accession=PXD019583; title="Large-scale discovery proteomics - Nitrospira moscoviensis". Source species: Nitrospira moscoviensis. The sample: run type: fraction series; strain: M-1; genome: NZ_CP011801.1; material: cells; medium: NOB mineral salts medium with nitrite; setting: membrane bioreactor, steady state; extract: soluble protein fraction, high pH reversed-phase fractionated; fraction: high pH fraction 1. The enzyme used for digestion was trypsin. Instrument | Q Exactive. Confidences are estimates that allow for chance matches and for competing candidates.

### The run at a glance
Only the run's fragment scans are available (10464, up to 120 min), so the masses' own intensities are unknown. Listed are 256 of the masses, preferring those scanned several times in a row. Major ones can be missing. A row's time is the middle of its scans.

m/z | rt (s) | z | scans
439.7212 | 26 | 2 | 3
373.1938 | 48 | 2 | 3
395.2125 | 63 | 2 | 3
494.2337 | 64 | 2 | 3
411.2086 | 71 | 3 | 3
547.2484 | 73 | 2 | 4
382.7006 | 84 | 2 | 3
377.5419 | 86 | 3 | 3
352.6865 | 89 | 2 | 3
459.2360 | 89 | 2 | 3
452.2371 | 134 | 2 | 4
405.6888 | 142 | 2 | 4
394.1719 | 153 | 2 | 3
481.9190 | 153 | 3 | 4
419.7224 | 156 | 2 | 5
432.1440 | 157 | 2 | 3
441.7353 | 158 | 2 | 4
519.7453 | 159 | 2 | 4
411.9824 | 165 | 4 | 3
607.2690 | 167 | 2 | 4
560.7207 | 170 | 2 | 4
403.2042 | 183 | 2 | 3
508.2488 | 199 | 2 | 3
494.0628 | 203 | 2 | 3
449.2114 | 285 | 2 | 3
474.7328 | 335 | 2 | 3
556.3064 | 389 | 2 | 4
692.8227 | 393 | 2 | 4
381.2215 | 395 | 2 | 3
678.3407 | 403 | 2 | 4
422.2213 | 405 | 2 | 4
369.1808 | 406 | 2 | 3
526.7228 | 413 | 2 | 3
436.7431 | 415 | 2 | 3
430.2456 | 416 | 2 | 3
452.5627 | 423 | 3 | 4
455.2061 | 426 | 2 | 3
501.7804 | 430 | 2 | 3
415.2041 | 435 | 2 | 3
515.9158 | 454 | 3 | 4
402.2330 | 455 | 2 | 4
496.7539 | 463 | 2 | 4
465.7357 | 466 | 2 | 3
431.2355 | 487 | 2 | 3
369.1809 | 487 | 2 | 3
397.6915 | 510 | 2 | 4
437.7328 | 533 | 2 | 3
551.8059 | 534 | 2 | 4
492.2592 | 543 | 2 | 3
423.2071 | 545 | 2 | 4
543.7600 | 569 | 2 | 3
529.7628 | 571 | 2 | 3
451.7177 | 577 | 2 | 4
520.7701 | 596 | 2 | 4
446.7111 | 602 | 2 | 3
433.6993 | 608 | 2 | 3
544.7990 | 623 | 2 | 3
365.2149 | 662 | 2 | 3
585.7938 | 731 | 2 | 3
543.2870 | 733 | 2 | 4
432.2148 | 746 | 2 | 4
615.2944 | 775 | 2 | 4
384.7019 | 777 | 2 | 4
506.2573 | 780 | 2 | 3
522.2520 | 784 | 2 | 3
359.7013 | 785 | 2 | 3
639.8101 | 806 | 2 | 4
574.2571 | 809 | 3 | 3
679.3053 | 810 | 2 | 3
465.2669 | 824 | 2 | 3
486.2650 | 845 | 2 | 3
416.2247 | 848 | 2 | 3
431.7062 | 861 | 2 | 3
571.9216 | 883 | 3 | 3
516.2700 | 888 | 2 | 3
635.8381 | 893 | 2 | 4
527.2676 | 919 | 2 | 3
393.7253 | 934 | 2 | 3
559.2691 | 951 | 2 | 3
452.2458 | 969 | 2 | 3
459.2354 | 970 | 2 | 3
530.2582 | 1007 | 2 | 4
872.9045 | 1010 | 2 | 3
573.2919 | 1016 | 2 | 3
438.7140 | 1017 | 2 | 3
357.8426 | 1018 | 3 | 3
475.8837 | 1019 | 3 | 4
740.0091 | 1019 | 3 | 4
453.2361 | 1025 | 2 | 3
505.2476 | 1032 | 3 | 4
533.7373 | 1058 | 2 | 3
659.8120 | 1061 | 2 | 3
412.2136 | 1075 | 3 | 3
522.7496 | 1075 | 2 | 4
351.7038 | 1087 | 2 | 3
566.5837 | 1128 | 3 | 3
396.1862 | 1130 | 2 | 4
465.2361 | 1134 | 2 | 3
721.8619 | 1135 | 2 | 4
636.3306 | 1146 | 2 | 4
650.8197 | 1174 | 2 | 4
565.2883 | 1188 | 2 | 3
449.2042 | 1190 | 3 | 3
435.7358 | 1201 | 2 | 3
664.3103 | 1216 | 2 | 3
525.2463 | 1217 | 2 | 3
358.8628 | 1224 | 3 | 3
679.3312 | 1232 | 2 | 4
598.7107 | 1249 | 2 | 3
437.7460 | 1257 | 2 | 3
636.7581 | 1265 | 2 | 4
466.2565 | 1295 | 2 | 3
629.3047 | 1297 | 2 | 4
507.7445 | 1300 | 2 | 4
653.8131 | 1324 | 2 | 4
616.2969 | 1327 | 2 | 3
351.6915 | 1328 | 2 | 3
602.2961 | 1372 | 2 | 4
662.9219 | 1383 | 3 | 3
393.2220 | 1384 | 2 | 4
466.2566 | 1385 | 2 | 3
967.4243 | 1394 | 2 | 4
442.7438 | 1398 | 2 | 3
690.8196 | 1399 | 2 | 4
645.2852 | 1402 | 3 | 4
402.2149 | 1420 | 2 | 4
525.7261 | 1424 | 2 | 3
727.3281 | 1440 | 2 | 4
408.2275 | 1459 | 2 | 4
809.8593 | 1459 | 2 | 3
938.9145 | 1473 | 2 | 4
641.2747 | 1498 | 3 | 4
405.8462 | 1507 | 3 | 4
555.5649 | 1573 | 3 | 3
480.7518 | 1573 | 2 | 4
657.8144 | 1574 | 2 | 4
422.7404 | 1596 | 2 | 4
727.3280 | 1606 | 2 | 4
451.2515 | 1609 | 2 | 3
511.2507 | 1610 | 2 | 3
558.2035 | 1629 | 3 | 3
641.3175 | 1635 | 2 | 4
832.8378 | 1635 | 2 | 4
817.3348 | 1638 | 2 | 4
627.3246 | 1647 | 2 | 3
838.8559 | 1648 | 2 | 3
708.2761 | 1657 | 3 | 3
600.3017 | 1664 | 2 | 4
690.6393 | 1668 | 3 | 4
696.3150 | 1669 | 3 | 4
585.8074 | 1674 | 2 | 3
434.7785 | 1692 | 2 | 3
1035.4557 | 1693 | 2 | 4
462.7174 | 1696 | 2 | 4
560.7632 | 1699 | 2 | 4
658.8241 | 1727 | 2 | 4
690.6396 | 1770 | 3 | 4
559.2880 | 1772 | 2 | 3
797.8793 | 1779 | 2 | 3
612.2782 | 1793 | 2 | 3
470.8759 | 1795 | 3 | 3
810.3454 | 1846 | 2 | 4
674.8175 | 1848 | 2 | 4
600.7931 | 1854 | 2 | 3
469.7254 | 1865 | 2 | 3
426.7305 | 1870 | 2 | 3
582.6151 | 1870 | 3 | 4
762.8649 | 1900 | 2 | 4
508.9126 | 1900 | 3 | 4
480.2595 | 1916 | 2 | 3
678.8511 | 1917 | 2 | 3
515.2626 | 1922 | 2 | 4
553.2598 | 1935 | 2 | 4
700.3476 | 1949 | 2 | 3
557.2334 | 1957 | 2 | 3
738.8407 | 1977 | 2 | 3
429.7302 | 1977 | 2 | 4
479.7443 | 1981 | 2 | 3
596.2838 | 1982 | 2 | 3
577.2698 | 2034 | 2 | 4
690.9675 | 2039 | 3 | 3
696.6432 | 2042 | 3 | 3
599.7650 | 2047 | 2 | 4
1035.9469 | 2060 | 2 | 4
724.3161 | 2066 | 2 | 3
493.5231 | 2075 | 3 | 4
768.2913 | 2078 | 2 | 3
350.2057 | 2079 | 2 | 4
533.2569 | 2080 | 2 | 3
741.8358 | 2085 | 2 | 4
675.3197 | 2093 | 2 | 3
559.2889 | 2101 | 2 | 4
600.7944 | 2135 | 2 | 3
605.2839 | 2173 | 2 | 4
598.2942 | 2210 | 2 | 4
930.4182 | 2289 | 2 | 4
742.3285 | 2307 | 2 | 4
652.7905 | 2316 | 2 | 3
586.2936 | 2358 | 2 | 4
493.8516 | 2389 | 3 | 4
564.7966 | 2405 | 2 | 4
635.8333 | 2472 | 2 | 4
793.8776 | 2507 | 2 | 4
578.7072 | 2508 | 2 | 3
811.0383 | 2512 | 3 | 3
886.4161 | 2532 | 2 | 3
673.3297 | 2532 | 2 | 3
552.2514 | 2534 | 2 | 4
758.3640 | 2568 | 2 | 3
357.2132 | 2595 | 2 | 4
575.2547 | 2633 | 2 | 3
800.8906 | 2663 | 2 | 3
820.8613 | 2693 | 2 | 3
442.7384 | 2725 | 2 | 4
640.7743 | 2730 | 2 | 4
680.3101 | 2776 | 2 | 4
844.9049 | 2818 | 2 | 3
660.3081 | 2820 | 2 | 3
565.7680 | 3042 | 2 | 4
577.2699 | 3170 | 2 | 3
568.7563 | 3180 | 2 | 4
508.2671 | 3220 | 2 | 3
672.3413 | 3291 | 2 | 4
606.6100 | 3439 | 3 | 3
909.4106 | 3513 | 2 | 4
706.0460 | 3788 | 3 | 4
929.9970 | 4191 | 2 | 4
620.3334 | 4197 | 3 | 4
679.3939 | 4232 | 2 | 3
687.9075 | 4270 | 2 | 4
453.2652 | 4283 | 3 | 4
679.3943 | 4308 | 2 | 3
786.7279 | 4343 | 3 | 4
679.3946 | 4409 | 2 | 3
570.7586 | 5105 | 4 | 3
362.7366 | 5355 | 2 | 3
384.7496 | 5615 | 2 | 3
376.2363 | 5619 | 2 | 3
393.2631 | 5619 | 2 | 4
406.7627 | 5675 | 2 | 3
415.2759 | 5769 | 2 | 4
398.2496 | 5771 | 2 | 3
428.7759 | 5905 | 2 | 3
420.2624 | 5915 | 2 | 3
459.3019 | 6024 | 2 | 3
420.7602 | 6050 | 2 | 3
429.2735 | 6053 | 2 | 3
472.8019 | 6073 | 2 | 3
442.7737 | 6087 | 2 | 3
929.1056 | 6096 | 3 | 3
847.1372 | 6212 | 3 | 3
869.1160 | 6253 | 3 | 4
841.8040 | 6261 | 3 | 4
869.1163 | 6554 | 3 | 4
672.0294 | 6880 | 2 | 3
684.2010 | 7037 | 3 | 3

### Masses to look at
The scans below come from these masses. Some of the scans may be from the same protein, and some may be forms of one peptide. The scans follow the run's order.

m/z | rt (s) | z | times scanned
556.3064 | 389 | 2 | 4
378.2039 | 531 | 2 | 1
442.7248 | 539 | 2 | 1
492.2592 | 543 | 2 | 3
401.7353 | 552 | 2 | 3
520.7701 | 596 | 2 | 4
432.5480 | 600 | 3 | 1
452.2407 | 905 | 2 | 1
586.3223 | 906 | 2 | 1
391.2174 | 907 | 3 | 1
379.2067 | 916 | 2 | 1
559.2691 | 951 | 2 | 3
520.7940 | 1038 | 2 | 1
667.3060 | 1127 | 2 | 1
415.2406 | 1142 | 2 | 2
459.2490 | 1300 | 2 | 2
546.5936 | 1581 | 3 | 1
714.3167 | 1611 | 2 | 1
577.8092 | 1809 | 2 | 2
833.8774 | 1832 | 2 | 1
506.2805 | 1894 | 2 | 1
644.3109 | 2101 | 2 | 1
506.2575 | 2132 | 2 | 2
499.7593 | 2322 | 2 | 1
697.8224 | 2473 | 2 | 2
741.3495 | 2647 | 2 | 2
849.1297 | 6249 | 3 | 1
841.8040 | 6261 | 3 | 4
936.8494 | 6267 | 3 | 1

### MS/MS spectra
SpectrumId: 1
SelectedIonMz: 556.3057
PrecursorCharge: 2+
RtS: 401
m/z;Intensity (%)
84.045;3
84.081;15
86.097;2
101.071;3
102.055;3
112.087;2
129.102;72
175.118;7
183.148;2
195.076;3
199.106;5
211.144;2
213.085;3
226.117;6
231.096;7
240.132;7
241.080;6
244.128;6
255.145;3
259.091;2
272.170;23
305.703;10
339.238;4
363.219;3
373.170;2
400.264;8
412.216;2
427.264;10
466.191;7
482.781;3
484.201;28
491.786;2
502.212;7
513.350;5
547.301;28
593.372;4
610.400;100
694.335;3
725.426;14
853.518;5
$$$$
Matches: no confident match

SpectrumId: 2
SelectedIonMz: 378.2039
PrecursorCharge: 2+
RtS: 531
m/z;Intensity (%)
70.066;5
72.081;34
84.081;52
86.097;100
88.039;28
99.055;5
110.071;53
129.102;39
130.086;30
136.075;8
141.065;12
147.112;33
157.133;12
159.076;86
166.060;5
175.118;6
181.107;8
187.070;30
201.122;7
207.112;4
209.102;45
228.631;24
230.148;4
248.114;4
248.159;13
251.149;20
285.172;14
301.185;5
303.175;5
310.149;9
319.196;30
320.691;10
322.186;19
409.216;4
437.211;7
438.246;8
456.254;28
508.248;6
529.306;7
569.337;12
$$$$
Matches:
  DALHATK 99%
Peak assignments:
147.112  y1
248.159  y2
319.196  y3
456.254  y4
228.631  y4++
569.337  y5
285.172  y5++
320.691  y6++
187.070  b2
437.211  b4
508.248  b5
129.102  y1-H2O
130.086  y1-NH3
230.148  y2-H2O
301.185  y3-H2O
438.246  y4-H2O
88.039  a1
159.076  a2
409.216  a4
181.107  internal HA-CO
209.102  internal HA
251.149  internal LH
310.149  internal HAT
322.186  internal ALH
84.081  imm. K-NH3
86.097  imm. L/I
110.071  imm. H

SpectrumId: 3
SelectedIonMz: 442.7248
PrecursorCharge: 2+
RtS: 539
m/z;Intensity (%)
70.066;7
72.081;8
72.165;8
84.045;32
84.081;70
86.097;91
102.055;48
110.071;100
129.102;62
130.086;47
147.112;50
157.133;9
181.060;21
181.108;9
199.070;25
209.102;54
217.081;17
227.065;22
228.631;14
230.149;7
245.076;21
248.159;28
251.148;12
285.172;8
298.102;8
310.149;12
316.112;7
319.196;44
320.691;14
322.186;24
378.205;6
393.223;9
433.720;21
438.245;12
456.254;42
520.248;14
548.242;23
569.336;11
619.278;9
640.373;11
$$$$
Compared with scan 2, this peptide measures about 129.04 Da heavier. The peaks in common include that scan's y1, y2, y3, y4, y4++, y5, y5++ and y6++. Moved by the same mass: scan 2's b2 to 316.112 (b3 here).
Matches:
  EDALHATK 99%
Peak assignments:
147.112  y1
248.159  y2
319.196  y3
456.254  y4
228.631  y4++
569.336  y5
285.172  y5++
640.373  y6
320.691  y6++
378.205  y7++
245.076  b2
316.112  b3
129.102  y1-H2O
130.086  y1-NH3
230.149  y2-H2O
438.245  y4-H2O
227.065  b2-H2O
298.102  b3-H2O
548.242  b5-H2O
619.278  b6-H2O
102.055  a1
217.081  a2
433.720  parent-H2O++
181.108  internal HA-CO
209.102  internal HA
251.148  internal LH
310.149  internal HAT
322.186  internal ALH
393.223  internal ALHA
84.045  imm. E-H2O
84.081  imm. K-NH3
86.097  imm. L/I
110.071  imm. H

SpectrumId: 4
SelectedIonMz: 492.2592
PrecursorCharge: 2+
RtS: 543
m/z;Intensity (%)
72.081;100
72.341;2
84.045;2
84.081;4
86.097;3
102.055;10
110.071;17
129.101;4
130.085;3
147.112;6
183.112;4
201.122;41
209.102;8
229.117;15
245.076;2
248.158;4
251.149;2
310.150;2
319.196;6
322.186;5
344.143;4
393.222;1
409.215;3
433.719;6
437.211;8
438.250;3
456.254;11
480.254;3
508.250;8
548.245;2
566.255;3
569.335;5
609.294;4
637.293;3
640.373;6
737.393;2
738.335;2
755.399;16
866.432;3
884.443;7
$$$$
Against scan 3, this peptide measures about 99.07 Da heavier. Shared peaks include scan 3's y1, y2, y3, y4, y5 and y6. Shifted by that mass: scan 3's b2 to 344.143 (b3 here).
Matches:
  VEDALHATK 99%
Peak assignments:
147.112  y1
248.158  y2
319.196  y3
456.254  y4
569.335  y5
640.373  y6
755.399  y7
884.443  y8
229.117  b2
344.143  b3
129.101  y1-H2O
130.085  y1-NH3
737.393  y7-H2O
866.432  y8-H2O
433.719  y8-H2O++
201.122  a2
209.102  internal HA
245.076  internal ED
251.149  internal LH
310.150  internal HAT
322.186  internal ALH
393.222  internal ALHA
437.211  internal DALH
72.081  imm. V
84.045  imm. E-H2O
84.081  imm. K-NH3
86.097  imm. L/I
102.055  imm. E
110.071  imm. H

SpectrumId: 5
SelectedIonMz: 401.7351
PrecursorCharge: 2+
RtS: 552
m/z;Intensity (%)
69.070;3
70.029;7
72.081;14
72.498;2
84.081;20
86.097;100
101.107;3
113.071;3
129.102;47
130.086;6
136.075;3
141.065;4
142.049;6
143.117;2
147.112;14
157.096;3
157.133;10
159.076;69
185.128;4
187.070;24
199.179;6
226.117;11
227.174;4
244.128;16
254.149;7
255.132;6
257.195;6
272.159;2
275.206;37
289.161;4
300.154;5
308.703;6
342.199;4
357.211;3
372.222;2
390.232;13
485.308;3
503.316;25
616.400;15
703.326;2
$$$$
Matches:
  N(+0.98)AILDKK 98%
Peak assignments:
147.112  y1
275.206  y2
390.232  y3
503.316  y4
616.400  y5
308.703  y5++
187.070  b2
300.154  b3
129.102  y1-H2O
130.086  y1-NH3
257.195  y2-H2O
372.222  y3-H2O
485.308  y4-H2O
159.076  a2
272.159  a3
157.133  internal AI-CO
185.128  internal AI
199.179  internal IL-CO
227.174  internal IL
244.128  internal DK
342.199  internal ILD
357.211  internal LDK
84.081  imm. K-NH3
86.097  imm. L/I
101.107  imm. K

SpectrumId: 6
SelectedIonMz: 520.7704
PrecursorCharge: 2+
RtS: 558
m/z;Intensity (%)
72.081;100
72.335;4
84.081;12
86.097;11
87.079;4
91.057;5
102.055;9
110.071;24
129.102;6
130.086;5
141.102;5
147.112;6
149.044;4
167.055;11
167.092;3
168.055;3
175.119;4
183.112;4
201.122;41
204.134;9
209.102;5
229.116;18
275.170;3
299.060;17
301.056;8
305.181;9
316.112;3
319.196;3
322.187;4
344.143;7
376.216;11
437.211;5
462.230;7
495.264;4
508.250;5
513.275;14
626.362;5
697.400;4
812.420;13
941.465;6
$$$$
Matches:
  VEDALH(+57.02)ATK 35%
Peak assignments:
147.112  y1
319.196  y3
513.275  y4
626.362  y5
697.400  y6
812.420  y7
941.465  y8
229.116  b2
344.143  b3
129.102  y1-H2O
130.086  y1-NH3
495.264  y4-H2O
462.230  y8-H2O++
201.122  a2
316.112  internal EDA
72.081  imm. V
84.081  imm. K-NH3
86.097  imm. L/I
102.055  imm. E
110.071  imm. H

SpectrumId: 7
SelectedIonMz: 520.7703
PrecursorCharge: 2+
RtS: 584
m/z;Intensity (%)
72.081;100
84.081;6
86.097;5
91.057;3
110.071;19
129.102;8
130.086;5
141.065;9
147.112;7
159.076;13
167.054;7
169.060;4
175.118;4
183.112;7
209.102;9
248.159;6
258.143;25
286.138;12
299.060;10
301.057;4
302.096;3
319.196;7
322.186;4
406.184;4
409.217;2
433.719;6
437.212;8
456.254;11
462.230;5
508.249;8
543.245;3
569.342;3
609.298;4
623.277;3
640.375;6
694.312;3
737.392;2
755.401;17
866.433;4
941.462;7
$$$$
Matches:
  (+57.02)-VEDALHATK 45%
  VE(+57.02)DALHATK 45%
Peak assignments for the leading candidate:
147.112  y1
248.159  y2
319.196  y3
456.254  y4
569.342  y5
640.375  y6
755.401  y7
286.138  b2
130.086  y1-NH3
737.392  y7-H2O
866.433  y8-H2O
433.719  y8-H2O++
129.102  a1
258.143  a2
209.102  internal HA
322.186  internal ALH
437.212  internal DALH
72.081  imm. V
84.081  imm. K-NH3
86.097  imm. L/I
110.071  imm. H

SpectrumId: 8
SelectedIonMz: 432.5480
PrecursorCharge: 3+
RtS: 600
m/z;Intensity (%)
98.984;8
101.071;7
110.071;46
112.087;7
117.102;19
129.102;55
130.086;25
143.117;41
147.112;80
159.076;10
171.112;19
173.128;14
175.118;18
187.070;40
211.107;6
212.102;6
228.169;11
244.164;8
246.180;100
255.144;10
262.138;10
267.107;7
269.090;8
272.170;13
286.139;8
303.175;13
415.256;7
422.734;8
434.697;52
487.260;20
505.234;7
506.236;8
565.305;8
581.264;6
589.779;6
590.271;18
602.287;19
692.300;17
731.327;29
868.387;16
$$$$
Matches:
  VQTVHEDTNPR 99%
Peak assignments:
175.118  y1
272.170  y2
487.260  y4
602.287  y5
731.327  y6
868.387  y7
434.697  y7++
565.305  b5
255.144  y2-NH3
589.779  y10-H2O++
590.271  y10-NH3++
211.107  b2-NH3
101.071  imm. Q
110.071  imm. H
112.087  imm. R-NH3

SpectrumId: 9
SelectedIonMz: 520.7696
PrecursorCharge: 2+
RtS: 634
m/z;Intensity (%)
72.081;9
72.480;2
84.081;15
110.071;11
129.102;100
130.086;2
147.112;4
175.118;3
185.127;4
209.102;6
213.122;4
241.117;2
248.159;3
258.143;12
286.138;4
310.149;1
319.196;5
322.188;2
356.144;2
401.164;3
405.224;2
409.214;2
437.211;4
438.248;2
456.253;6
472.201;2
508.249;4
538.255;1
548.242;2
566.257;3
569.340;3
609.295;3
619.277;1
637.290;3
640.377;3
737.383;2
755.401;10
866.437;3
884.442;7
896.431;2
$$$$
Compared with scan 4, the neutral mass is about 57.02 Da heavier. The peaks in common include that scan's y1, y2, y3, y4, y5, y6, y7 and y8. Shifted by that mass: scan 4's b2 to 286.138, b3 to 401.164.
Matches:
  (+57.02)-VEDALHATK 90%
Peak assignments:
147.112  y1
248.159  y2
319.196  y3
456.253  y4
569.340  y5
640.377  y6
755.401  y7
884.442  y8
286.138  b2
401.164  b3
472.201  b4
130.086  y1-NH3
438.248  y4-H2O
737.383  y7-H2O
866.437  y8-H2O
129.102  a1
258.143  a2
185.127  internal AL
209.102  internal HA
310.149  internal HAT
322.188  internal ALH
437.211  internal DALH
72.081  imm. V
84.081  imm. K-NH3
110.071  imm. H

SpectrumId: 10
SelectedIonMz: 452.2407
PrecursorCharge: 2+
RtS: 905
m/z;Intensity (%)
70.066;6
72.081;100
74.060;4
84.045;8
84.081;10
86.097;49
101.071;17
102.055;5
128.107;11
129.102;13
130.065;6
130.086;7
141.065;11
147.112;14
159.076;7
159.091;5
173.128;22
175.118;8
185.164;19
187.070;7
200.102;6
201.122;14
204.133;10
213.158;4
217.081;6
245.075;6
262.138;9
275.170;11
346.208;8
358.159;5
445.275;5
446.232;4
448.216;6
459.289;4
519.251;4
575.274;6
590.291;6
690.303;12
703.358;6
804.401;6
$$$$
Matches:
  VTDELAAGK 98%
Peak assignments:
147.112  y1
204.133  y2
275.170  y3
346.208  y4
459.289  y5
703.358  y7
804.401  y8
201.122  b2
129.102  y1-H2O
130.086  y1-NH3
173.128  a2
200.102  internal AAG
217.081  internal TD
245.075  internal DE
358.159  internal DEL
72.081  imm. V
74.060  imm. T
84.045  imm. E-H2O
84.081  imm. K-NH3
86.097  imm. L/I
102.055  imm. E

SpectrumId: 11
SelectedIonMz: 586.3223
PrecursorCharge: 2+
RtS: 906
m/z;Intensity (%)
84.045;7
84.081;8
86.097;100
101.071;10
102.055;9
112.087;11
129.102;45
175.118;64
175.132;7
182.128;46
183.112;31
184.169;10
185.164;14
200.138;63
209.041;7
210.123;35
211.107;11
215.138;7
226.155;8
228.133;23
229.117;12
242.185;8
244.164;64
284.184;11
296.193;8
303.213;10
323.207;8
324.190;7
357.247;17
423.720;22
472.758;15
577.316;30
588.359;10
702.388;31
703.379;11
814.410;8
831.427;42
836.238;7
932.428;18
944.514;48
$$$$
Matches:
  QVIEDNAVKR 99%
Peak assignments:
175.118  y1
303.213  y2
702.388  y6
831.427  y7
944.514  y8
472.758  y8++
228.133  b2
814.410  y7-NH3
210.123  b2-H2O
211.107  b2-NH3
323.207  b3-H2O
324.190  b3-NH3
101.071  a1
200.138  a2
577.316  parent-H2O++
84.045  imm. E-H2O
84.081  imm. K-NH3
86.097  imm. L/I
102.055  imm. E
112.087  imm. R-NH3

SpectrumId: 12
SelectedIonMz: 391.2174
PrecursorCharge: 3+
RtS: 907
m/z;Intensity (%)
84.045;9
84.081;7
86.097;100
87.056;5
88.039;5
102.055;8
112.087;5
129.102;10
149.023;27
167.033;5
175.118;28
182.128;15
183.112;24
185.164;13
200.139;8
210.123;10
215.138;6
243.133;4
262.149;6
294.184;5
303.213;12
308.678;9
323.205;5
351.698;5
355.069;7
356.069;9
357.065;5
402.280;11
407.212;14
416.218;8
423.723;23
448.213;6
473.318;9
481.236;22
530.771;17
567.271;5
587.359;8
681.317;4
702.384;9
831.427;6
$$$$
Same neutral mass as scan 11, at another charge and at about the same time. Shared peaks include that scan's y1, y2, y6 and y7.
Matches:
  QVIEDNAVKR 99%
Peak assignments:
175.118  y1
303.213  y2
402.280  y3
473.318  y4
587.359  y5
294.184  y5++
702.384  y6
351.698  y6++
831.427  y7
416.218  y7++
407.212  y7-H2O++
210.123  b2-H2O
323.205  b3-H2O
567.271  b5-H2O
681.317  b6-H2O
200.139  a2
215.138  internal IE-CO
243.133  internal IE
84.045  imm. E-H2O
84.081  imm. K-NH3
86.097  imm. L/I
87.056  imm. N
88.039  imm. D
102.055  imm. E
112.087  imm. R-NH3

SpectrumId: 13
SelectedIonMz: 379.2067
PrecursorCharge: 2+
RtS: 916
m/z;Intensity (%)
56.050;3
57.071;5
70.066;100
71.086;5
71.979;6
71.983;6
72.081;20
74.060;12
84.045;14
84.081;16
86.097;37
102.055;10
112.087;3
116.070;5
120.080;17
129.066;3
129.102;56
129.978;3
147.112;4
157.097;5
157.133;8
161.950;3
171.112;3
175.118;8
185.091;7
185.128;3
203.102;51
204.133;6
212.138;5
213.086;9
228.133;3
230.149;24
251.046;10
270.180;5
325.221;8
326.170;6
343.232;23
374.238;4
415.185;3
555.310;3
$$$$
Matches:
  TKIPDPS 80%
Peak assignments:
203.102  y2
230.149  b2
343.232  b3
555.310  b5
185.091  y2-H2O
212.138  b2-H2O
325.221  b3-H2O
74.060  a1
213.086  internal PD
326.170  internal IPD
70.066  imm. P
84.081  imm. K-NH3
86.097  imm. L/I

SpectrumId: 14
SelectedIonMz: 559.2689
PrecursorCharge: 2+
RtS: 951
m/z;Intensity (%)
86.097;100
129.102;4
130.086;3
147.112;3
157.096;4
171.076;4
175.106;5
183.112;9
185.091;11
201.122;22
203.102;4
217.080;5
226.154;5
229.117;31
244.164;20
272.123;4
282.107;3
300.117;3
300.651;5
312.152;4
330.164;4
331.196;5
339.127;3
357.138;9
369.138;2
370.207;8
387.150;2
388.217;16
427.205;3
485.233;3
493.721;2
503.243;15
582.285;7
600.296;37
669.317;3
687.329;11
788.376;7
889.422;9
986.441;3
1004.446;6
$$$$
Matches:
  IDTTSPN(+0.98)GSPK 99%
Peak assignments:
147.112  y1
244.164  y2
331.196  y3
388.217  y4
503.243  y5
600.296  y6
300.651  y6++
687.329  y7
788.376  y8
889.422  y9
1004.446  y10
229.117  b2
330.164  b3
129.102  y1-H2O
130.086  y1-NH3
226.154  y2-H2O
370.207  y4-H2O
485.233  y5-H2O
582.285  y6-H2O
669.317  y7-H2O
986.441  y10-H2O
493.721  y10-H2O++
312.152  b3-H2O
201.122  a2
157.096  internal SP-CO
175.106  internal TT-CO
185.091  internal SP
203.102  internal TT
217.080  internal DT
282.107  internal SPN(+0.98)-H2O
300.117  internal SPN(+0.98)
357.138  internal SPN(+0.98)G
86.097  imm. L/I

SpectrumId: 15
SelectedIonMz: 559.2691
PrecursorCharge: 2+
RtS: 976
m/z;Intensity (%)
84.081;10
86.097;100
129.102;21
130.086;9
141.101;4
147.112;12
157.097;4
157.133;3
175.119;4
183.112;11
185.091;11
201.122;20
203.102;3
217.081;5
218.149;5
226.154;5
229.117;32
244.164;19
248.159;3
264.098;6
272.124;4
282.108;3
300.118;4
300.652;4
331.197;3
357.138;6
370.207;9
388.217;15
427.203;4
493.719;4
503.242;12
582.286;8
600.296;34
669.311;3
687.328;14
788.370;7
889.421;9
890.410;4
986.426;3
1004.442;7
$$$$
Same precursor as scan 14 and at about the same time. Recurring here: scan 14's y4, y5, y6, y6++, y7, y8, y9 and y10.
Matches:
  IDTTSPN(+0.98)GSPK 99%
Peak assignments:
147.112  y1
244.164  y2
331.197  y3
388.217  y4
503.242  y5
600.296  y6
300.652  y6++
687.328  y7
788.370  y8
889.421  y9
1004.442  y10
229.117  b2
129.102  y1-H2O
130.086  y1-NH3
226.154  y2-H2O
370.207  y4-H2O
582.286  y6-H2O
669.311  y7-H2O
986.426  y10-H2O
493.719  y10-H2O++
201.122  a2
157.097  internal SP-CO
185.091  internal SP
203.102  internal TT
217.081  internal DT
282.108  internal SPN(+0.98)-H2O
300.118  internal SPN(+0.98)
357.138  internal SPN(+0.98)G
84.081  imm. K-NH3
86.097  imm. L/I

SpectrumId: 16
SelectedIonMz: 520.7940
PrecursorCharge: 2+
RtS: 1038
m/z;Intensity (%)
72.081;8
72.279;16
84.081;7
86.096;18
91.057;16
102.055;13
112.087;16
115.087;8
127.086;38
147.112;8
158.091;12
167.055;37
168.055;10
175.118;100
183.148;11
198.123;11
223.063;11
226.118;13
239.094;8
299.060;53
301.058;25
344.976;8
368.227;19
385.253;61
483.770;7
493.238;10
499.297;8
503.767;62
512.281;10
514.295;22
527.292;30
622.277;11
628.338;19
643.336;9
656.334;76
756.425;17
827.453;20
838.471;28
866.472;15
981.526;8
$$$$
Matches:
  (+57.02)-RALEEPIR 85%
Peak assignments:
175.118  y1
385.253  y3
514.295  y4
643.336  y5
756.425  y6
827.453  y7
527.292  b4
656.334  b5
866.472  b7
158.091  y1-NH3
368.227  y3-NH3
499.297  a4
628.338  a5
838.471  a7
512.281  parent-NH3++
86.096  imm. L/I
102.055  imm. E
112.087  imm. R-NH3

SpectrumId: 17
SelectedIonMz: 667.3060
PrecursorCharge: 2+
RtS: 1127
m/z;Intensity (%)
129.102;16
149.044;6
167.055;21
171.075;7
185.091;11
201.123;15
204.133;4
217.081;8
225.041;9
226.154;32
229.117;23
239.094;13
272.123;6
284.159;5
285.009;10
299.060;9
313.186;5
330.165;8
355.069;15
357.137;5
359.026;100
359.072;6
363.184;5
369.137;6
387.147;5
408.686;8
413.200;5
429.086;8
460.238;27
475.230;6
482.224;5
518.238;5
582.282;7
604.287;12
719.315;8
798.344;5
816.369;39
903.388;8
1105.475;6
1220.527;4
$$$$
Against scan 15, this peptide measures about 216.07 Da heavier. The peaks in common include scan 15's b2. Moved by the same mass: scan 15's y1 to 363.184 (y3 here), y2 to 460.238 (y4 here), y4 to 604.287 (y6 here), y5 to 719.315 (y7 here), y6 to 816.369 (y8 here).
Matches:
  IDTTSPN(+0.98)GSPKSE 99%
Peak assignments:
363.184  y3
460.238  y4
604.287  y6
719.315  y7
816.369  y8
408.686  y8++
903.388  y9
1105.475  y11
1220.527  y12
229.117  b2
330.165  b3
518.238  b5
217.081  y2-H2O
798.344  y8-H2O
413.200  b4-H2O
201.123  a2
313.186  internal SPK
357.137  internal SPN(+0.98)G
582.282  internal PN(+0.98)GSPK

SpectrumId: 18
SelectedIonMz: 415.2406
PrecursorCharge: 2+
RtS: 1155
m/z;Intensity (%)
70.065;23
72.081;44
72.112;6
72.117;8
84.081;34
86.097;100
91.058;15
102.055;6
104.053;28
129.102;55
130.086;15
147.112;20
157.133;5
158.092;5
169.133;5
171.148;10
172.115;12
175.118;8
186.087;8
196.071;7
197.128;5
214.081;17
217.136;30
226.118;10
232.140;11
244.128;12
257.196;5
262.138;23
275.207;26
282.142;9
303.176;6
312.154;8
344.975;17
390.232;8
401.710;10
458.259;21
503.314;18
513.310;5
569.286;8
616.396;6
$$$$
Relative to scan 5, the neutral mass is about 27.01 Da heavier. The peaks in common include scan 5's y1, y2, y3, y4 and y5. Shifted by that mass: scan 5's b2 to 214.081.
Matches:
  (+27.99)-NAILDKK 85%
Peak assignments:
147.112  y1
275.207  y2
390.232  y3
503.314  y4
616.396  y5
214.081  b2
129.102  y1-H2O
130.086  y1-NH3
257.196  y2-H2O
196.071  b2-H2O
186.087  a2
84.081  imm. K-NH3
86.097  imm. L/I

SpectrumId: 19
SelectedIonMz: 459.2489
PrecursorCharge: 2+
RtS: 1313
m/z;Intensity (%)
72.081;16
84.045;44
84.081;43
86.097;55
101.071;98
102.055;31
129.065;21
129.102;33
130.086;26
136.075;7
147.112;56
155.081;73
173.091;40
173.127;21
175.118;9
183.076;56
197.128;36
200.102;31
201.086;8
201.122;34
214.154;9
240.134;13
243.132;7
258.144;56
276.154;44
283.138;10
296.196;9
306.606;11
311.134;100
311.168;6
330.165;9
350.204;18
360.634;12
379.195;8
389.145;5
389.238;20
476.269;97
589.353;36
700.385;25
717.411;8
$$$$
Matches:
  EAQISLEK 99%
Peak assignments:
147.112  y1
276.154  y2
389.238  y3
476.269  y4
589.353  y5
717.411  y6
201.086  b2
129.102  y1-H2O
130.086  y1-NH3
258.144  y2-H2O
700.385  y6-NH3
350.204  y6-H2O++
183.076  b2-H2O
311.134  b3-H2O
102.055  a1
173.091  a2
173.127  internal IS-CO
200.102  internal AQ
201.122  internal IS
243.132  internal LE
330.165  internal SLE
84.045  imm. E-H2O
84.081  imm. K-NH3
86.097  imm. L/I
101.071  imm. Q

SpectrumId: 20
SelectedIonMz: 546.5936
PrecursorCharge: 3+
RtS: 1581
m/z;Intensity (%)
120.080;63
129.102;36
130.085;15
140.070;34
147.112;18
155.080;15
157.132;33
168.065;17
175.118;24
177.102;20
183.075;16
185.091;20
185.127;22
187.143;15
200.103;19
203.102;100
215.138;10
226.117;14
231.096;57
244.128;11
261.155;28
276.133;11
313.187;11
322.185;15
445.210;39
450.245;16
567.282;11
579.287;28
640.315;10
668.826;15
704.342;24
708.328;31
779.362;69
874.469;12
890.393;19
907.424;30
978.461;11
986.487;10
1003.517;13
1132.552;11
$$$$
Matches:
  TEAGFEESQREINK 99%
Peak assignments:
147.112  y1
261.155  y2
874.469  y7
1003.517  y8
1132.552  y9
640.315  y10++
668.826  y11++
704.342  y12++
231.096  b2
129.102  y1-H2O
130.085  y1-NH3
244.128  y2-NH3
986.487  y8-NH3
203.102  a2
276.133  internal AGF
120.080  imm. F

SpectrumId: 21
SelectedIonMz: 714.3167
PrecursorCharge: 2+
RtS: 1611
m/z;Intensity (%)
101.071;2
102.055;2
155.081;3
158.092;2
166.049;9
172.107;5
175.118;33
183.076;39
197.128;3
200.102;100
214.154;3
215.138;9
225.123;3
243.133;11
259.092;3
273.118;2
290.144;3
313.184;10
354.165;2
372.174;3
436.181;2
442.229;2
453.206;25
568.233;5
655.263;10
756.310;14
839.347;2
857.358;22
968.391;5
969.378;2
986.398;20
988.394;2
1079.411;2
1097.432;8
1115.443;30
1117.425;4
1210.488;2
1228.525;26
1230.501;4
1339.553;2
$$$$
Matches:
  AQIEETTSDYDR 99%
Peak assignments:
175.118  y1
290.144  y2
453.206  y3
568.233  y4
655.263  y5
756.310  y6
857.358  y7
986.398  y8
1115.443  y9
1228.525  y10
200.102  b2
313.184  b3
442.229  b4
158.092  y1-NH3
273.118  y2-NH3
436.181  y3-NH3
839.347  y7-H2O
968.391  y8-H2O
969.378  y8-NH3
1097.432  y9-H2O
1339.553  y11-NH3
183.076  b2-NH3
172.107  a2
215.138  internal IE-CO
225.123  internal IE-H2O
243.133  internal IE
259.092  internal EE
354.165  internal IEE-H2O
372.174  internal IEE
101.071  imm. Q
102.055  imm. E

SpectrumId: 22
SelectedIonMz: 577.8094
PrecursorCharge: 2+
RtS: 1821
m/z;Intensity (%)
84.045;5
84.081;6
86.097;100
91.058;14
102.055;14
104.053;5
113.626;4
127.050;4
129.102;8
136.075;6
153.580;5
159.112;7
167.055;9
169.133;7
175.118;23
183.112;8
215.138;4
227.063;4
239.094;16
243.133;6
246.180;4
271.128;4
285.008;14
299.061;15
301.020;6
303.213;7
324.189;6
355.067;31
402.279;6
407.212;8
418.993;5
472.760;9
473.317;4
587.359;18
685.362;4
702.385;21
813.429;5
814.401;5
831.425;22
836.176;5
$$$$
Compared with scan 11, the neutral mass is about 17.03 Da lighter. Recurring here: that scan's y1, y2, y6, y7 and y8++.
Matches:
  (-17.03)-QVIEDNAVKR 99%
Peak assignments:
175.118  y1
303.213  y2
402.279  y3
473.317  y4
587.359  y5
702.385  y6
831.425  y7
472.760  y8++
324.189  b3
685.362  y6-NH3
814.401  y7-NH3
407.212  y7-H2O++
84.045  a1
183.112  a2
215.138  internal IE-CO
243.133  internal IE
84.081  imm. K-NH3
86.097  imm. L/I
102.055  imm. E

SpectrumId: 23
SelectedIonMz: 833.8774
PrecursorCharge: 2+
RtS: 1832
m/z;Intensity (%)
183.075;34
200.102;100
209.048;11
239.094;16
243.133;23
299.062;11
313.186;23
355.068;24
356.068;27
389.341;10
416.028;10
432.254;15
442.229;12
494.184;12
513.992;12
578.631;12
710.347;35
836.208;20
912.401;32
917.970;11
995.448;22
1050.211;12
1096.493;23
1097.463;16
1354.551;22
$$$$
Against scan 21, this peptide measures about 239.12 Da heavier. Recurring here: that scan's b2, b3 and b4. Shifted by that mass: that scan's y6 to 995.448 (y8 here), y7 to 1096.493 (y9 here), y9 to 1354.551 (y11 here).
Matches:
  AQIEETT(-18.01)SDYDREK 75%
  AQIEETTSD(-18.01)YDREK 5%
  AQIEET(-18.01)TSDYDREK 5%
Peak assignments for the leading candidate:
432.254  y3
710.347  y5
912.401  y7
995.448  y8
1096.493  y9
1354.551  y11
200.102  b2
313.186  b3
442.229  b4
183.075  b2-NH3
243.133  internal IE

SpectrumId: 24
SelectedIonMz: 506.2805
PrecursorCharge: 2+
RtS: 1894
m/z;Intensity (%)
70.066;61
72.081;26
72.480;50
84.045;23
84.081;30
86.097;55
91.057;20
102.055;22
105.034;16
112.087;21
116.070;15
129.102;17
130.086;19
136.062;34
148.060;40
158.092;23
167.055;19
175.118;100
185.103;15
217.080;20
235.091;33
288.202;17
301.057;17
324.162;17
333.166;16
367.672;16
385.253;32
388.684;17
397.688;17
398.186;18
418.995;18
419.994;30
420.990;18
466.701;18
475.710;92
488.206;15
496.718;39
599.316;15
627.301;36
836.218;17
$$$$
Against scan 16, this peptide measures about 29.03 Da lighter. Shared peaks include scan 16's y1 and y3. Moved by the same mass: scan 16's b5 to 627.301.
Matches:
  (+27.99)-RALEEPIR 65%
Peak assignments:
175.118  y1
288.202  y2
385.253  y3
185.103  b1
627.301  b5
158.092  y1-NH3
70.066  imm. P
84.045  imm. E-H2O
86.097  imm. L/I
102.055  imm. E
112.087  imm. R-NH3

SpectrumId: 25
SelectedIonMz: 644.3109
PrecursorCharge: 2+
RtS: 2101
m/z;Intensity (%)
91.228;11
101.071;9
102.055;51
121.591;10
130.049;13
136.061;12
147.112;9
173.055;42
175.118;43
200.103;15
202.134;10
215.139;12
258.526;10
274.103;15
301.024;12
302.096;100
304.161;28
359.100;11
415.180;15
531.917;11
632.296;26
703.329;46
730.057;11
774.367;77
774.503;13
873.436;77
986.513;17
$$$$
Matches:
  DGEIVAAAQEER 99%
Peak assignments:
175.118  y1
304.161  y2
632.296  y5
703.329  y6
774.367  y7
873.436  y8
986.513  y9
173.055  b2
302.096  b3
415.180  b4
274.103  a3
200.103  internal AQ
101.071  imm. Q
102.055  imm. E

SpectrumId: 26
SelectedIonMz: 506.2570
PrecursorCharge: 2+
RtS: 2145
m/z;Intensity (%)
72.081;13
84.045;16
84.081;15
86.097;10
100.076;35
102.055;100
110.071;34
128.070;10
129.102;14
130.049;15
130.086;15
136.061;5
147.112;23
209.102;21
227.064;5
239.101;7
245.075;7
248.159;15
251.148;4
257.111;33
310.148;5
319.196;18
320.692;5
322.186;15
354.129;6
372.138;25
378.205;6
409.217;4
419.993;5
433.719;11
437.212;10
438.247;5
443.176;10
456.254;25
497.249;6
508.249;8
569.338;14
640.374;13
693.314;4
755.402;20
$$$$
Against scan 4, this peptide measures about 28.00 Da heavier. Shared peaks include that scan's y1, y2, y3, y4, y5, y6 and y7. Moved by the same mass: that scan's b2 to 257.111, b3 to 372.138.
Matches:
  (+27.99)-VEDALHATK 85%
Peak assignments:
147.112  y1
248.159  y2
319.196  y3
456.254  y4
569.338  y5
640.374  y6
320.692  y6++
755.402  y7
378.205  y7++
128.070  b1
257.111  b2
372.138  b3
443.176  b4
693.314  b6
129.102  y1-H2O
130.086  y1-NH3
438.247  y4-H2O
433.719  y8-H2O++
239.101  b2-H2O
354.129  b3-H2O
100.076  a1
497.249  parent-H2O++
209.102  internal HA
227.064  internal ED-H2O
245.075  internal ED
251.148  internal LH
310.148  internal HAT
322.186  internal ALH
437.212  internal DALH
72.081  imm. V
84.045  imm. E-H2O
84.081  imm. K-NH3
86.097  imm. L/I
102.055  imm. E
110.071  imm. H

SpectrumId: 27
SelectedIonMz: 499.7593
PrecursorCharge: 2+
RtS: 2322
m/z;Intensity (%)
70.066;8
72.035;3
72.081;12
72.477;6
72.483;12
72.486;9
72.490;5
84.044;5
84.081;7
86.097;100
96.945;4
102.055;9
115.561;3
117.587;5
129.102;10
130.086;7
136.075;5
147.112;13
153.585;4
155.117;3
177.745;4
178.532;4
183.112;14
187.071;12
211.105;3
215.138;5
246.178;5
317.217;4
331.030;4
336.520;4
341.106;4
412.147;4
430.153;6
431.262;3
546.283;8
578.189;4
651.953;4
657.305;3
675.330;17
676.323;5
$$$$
Compared with scan 22, the neutral mass is about 156.10 Da lighter. Shifted by that mass: that scan's y2 to 147.112 (y1 here), y3 to 246.178 (y2 here), y4 to 317.217 (y3 here), y5 to 431.262 (y4 here), y6 to 546.283 (y5 here).
Matches:
  (-17.03)-QVIEDNAVK 99%
Peak assignments:
147.112  y1
246.178  y2
317.217  y3
431.262  y4
546.283  y5
675.330  y6
211.105  b2
129.102  y1-H2O
130.086  y1-NH3
657.305  y6-H2O
84.044  a1
183.112  a2
430.153  internal EDNA
72.081  imm. V
84.081  imm. K-NH3
86.097  imm. L/I
102.055  imm. E

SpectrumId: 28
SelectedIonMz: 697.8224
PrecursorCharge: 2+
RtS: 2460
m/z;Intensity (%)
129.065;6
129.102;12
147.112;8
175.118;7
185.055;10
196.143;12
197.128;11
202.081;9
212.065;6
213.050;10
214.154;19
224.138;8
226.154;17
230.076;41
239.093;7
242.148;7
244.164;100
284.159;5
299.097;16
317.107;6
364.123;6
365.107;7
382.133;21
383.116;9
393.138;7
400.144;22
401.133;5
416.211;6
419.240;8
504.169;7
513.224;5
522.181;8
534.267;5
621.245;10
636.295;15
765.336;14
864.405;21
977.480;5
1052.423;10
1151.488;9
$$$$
Matches:
  DNSTIVEGYGDPK 99%
Peak assignments:
147.112  y1
244.164  y2
416.211  y4
636.295  y6
765.336  y7
864.405  y8
977.480  y9
230.076  b2
317.107  b3
1151.488  b11
129.102  y1-H2O
226.154  y2-H2O
212.065  b2-H2O
213.050  b2-NH3
299.097  b3-H2O
400.144  b4-H2O
513.224  b5-H2O
202.081  a2
393.138  internal GYGD

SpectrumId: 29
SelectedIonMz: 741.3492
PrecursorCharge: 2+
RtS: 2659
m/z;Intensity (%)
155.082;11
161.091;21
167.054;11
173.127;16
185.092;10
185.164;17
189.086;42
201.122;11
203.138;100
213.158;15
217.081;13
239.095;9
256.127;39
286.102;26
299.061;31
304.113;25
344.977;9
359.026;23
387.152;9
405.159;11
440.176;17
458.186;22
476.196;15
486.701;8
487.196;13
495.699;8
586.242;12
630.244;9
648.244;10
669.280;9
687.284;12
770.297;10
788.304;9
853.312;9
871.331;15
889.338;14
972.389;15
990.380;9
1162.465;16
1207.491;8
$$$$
Matches:
  TSDTAGDGTTTATVLA 90%
Peak assignments:
203.138  y2
189.086  b2
304.113  b3
405.159  b4
476.196  b5
648.244  b7
286.102  b3-H2O
387.152  b4-H2O
458.186  b5-H2O
788.304  b9-H2O
161.091  a2
173.127  internal TV-CO
185.164  internal VL-CO
201.122  internal TV
213.158  internal VL
217.081  internal DT

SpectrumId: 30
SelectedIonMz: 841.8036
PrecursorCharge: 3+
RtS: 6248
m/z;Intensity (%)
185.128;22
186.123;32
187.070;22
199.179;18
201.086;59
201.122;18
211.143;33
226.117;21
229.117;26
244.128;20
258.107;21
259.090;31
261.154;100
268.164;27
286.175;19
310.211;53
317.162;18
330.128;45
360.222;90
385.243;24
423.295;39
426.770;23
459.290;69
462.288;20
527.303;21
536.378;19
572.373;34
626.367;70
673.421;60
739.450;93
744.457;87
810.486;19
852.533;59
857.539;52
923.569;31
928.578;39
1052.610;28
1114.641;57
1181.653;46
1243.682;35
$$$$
Matches:
  MGKPLVIIAEEVEGEALATLVVNK 99%
Peak assignments:
261.154  y2
360.222  y3
459.290  y4
572.373  y5
673.421  y6
744.457  y7
857.539  y8
928.578  y9
1114.641  y11
1243.682  y12
317.162  b3
527.303  b5
626.367  b6
739.450  b7
852.533  b8
426.770  b8++
923.569  b9
462.288  b9++
1052.610  b10
1181.653  b11
244.128  y2-NH3
185.128  internal IA
186.123  internal GK
187.070  internal EG
201.086  internal AE
201.122  internal EV-CO
211.143  internal PL
229.117  internal EV
258.107  internal GEA
259.090  internal EE
268.164  internal LAT-H2O
286.175  internal LAT
310.211  internal PLV
330.128  internal AEE
385.243  internal ATLV
423.295  internal PLVI
536.378  internal PLVII

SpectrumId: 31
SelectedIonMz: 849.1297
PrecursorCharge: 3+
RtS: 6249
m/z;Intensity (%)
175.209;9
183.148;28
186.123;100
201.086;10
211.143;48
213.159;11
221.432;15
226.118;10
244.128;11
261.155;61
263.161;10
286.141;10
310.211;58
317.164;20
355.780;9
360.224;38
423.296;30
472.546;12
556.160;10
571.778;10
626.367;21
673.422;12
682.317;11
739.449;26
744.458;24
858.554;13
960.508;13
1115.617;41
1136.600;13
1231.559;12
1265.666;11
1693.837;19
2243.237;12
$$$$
Matches:
  MGKPLVIIAEEVEGEALATLVVNK and a sodium ion in place of a proton (+21.982 Da), position not fixed by the fragments 40%
Peak assignments:
261.155  y2
360.224  y3
673.422  y6
744.458  y7
1265.666  y12
1693.837  y16
960.508  y18++
317.164  b3
626.367  b6
739.449  b7
244.128  y2-NH3
310.211  internal PLV
423.296  internal PLVI

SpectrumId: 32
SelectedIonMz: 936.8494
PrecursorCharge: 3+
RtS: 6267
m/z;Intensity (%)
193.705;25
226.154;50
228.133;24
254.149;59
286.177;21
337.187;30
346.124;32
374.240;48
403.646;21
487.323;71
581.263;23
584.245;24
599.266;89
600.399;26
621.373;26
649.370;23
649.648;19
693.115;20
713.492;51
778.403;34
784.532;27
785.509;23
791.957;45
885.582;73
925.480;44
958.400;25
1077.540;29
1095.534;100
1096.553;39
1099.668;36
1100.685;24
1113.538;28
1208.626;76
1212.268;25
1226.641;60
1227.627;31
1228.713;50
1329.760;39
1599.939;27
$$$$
Matches:
  IEGVLHEFSTIPGVTEDVTAIILNIK 99%
Peak assignments:
374.240  y3
487.323  y4
600.399  y5
713.492  y6
784.532  y7
885.582  y8
1099.668  y10
1228.713  y11
1329.760  y12
791.957  y15++
649.370  b6
778.403  b7
925.480  b8
1226.641  b11
1095.534  b10-H2O
1208.626  b11-H2O
621.373  a6
228.133  internal LN
254.149  internal PGV
286.177  internal TAI
346.124  internal TED
599.266  internal PGVTED

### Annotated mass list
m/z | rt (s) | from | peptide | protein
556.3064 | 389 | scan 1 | not assigned | -
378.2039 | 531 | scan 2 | DALHATK | groEL
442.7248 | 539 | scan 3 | EDALHATK | groEL
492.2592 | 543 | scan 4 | VEDALHATK | groEL
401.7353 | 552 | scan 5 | N(+0.98)AILDKK | groEL
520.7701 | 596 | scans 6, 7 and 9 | (+57.02)-VEDALHATK | groEL
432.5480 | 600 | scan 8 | VQTVHEDTNPR | Carbamoyltransferase (A0A0K2G849)
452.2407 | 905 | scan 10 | VTDELAAGK | Carbamoyltransferase (A0A0K2G849)
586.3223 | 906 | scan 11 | QVIEDNAVKR | pheS
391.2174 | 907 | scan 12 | QVIEDNAVKR | pheS
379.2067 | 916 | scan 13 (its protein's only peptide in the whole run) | TKIPDPS (uncertain) | Polysaccharide lyase-like protein (A0A0K2GFX5), if the peptide is right (rests on one peptide)
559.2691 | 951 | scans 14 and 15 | IDTTSPN(+0.98)GSPK | rpoA
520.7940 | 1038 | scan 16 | (+57.02)-RALEEPIR | groEL
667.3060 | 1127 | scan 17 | IDTTSPN(+0.98)GSPKSE | rpoA
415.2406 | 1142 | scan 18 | (+27.99)-NAILDKK | groEL
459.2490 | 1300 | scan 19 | EAQISLEK | atpC
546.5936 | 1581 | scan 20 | TEAGFEESQREINK | rpoA
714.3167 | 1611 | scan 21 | AQIEETTSDYDR | groEL
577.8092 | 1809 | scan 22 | (-17.03)-QVIEDNAVKR | pheS
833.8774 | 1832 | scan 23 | AQIEETT(-18.01)SDYDREK (site uncertain) | groEL
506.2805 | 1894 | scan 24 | (+27.99)-RALEEPIR (uncertain) | groEL, if the peptide is right
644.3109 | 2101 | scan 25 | DGEIVAAAQEER | Carbamoyltransferase (A0A0K2G849)
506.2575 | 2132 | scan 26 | (+27.99)-VEDALHATK | groEL
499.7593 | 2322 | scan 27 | (-17.03)-QVIEDNAVK | pheS
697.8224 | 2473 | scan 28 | DNSTIVEGYGDPK | groEL
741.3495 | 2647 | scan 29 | TSDTAGDGTTTATVLA | groEL
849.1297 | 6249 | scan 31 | MGKPLVIIAEEVEGEALATLVVNK + a sodium ion in place of a proton (+21.982 Da) (site open) (only a guess) | groEL, if the peptide is right
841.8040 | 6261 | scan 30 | MGKPLVIIAEEVEGEALATLVVNK | groEL
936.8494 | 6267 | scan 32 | IEGVLHEFSTIPGVTEDVTAIILNIK | rpoA

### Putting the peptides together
- Scans 2, 3, 4, 5, 7, 9, 16, 18, 21, 23, 26, 28, 29 and 30: 10 peptides of Chaperonin GroEL (groEL, A0A0K2G9S5). These scans cover residues 36-42, 80-95, 242-265, 327-339, 350-363, 395-403 and 443-450 of its 545 residues. Scans 6, 24 and 31 may belong here too.
- Scans 8, 10 and 25: 3 peptides of Carbamoyltransferase (NITMOv2_0344, A0A0K2G849). These scans cover residues 21-32, 406-414 and 529-539 of its 615 residues.
- Scans 11, 12, 22 and 27: 2 peptides of Phenylalanine--tRNA ligase alpha subunit (pheS, A0A0K2G826). These scans cover residues 176-185 of its 521 residues.
- Scans 14, 15, 17, 20 and 32: 4 peptides of DNA-directed RNA polymerase subunit alpha (rpoA, A0A0K2G9L2). These scans cover residues 63-88, 240-253 and 320-332 of its 332 residues.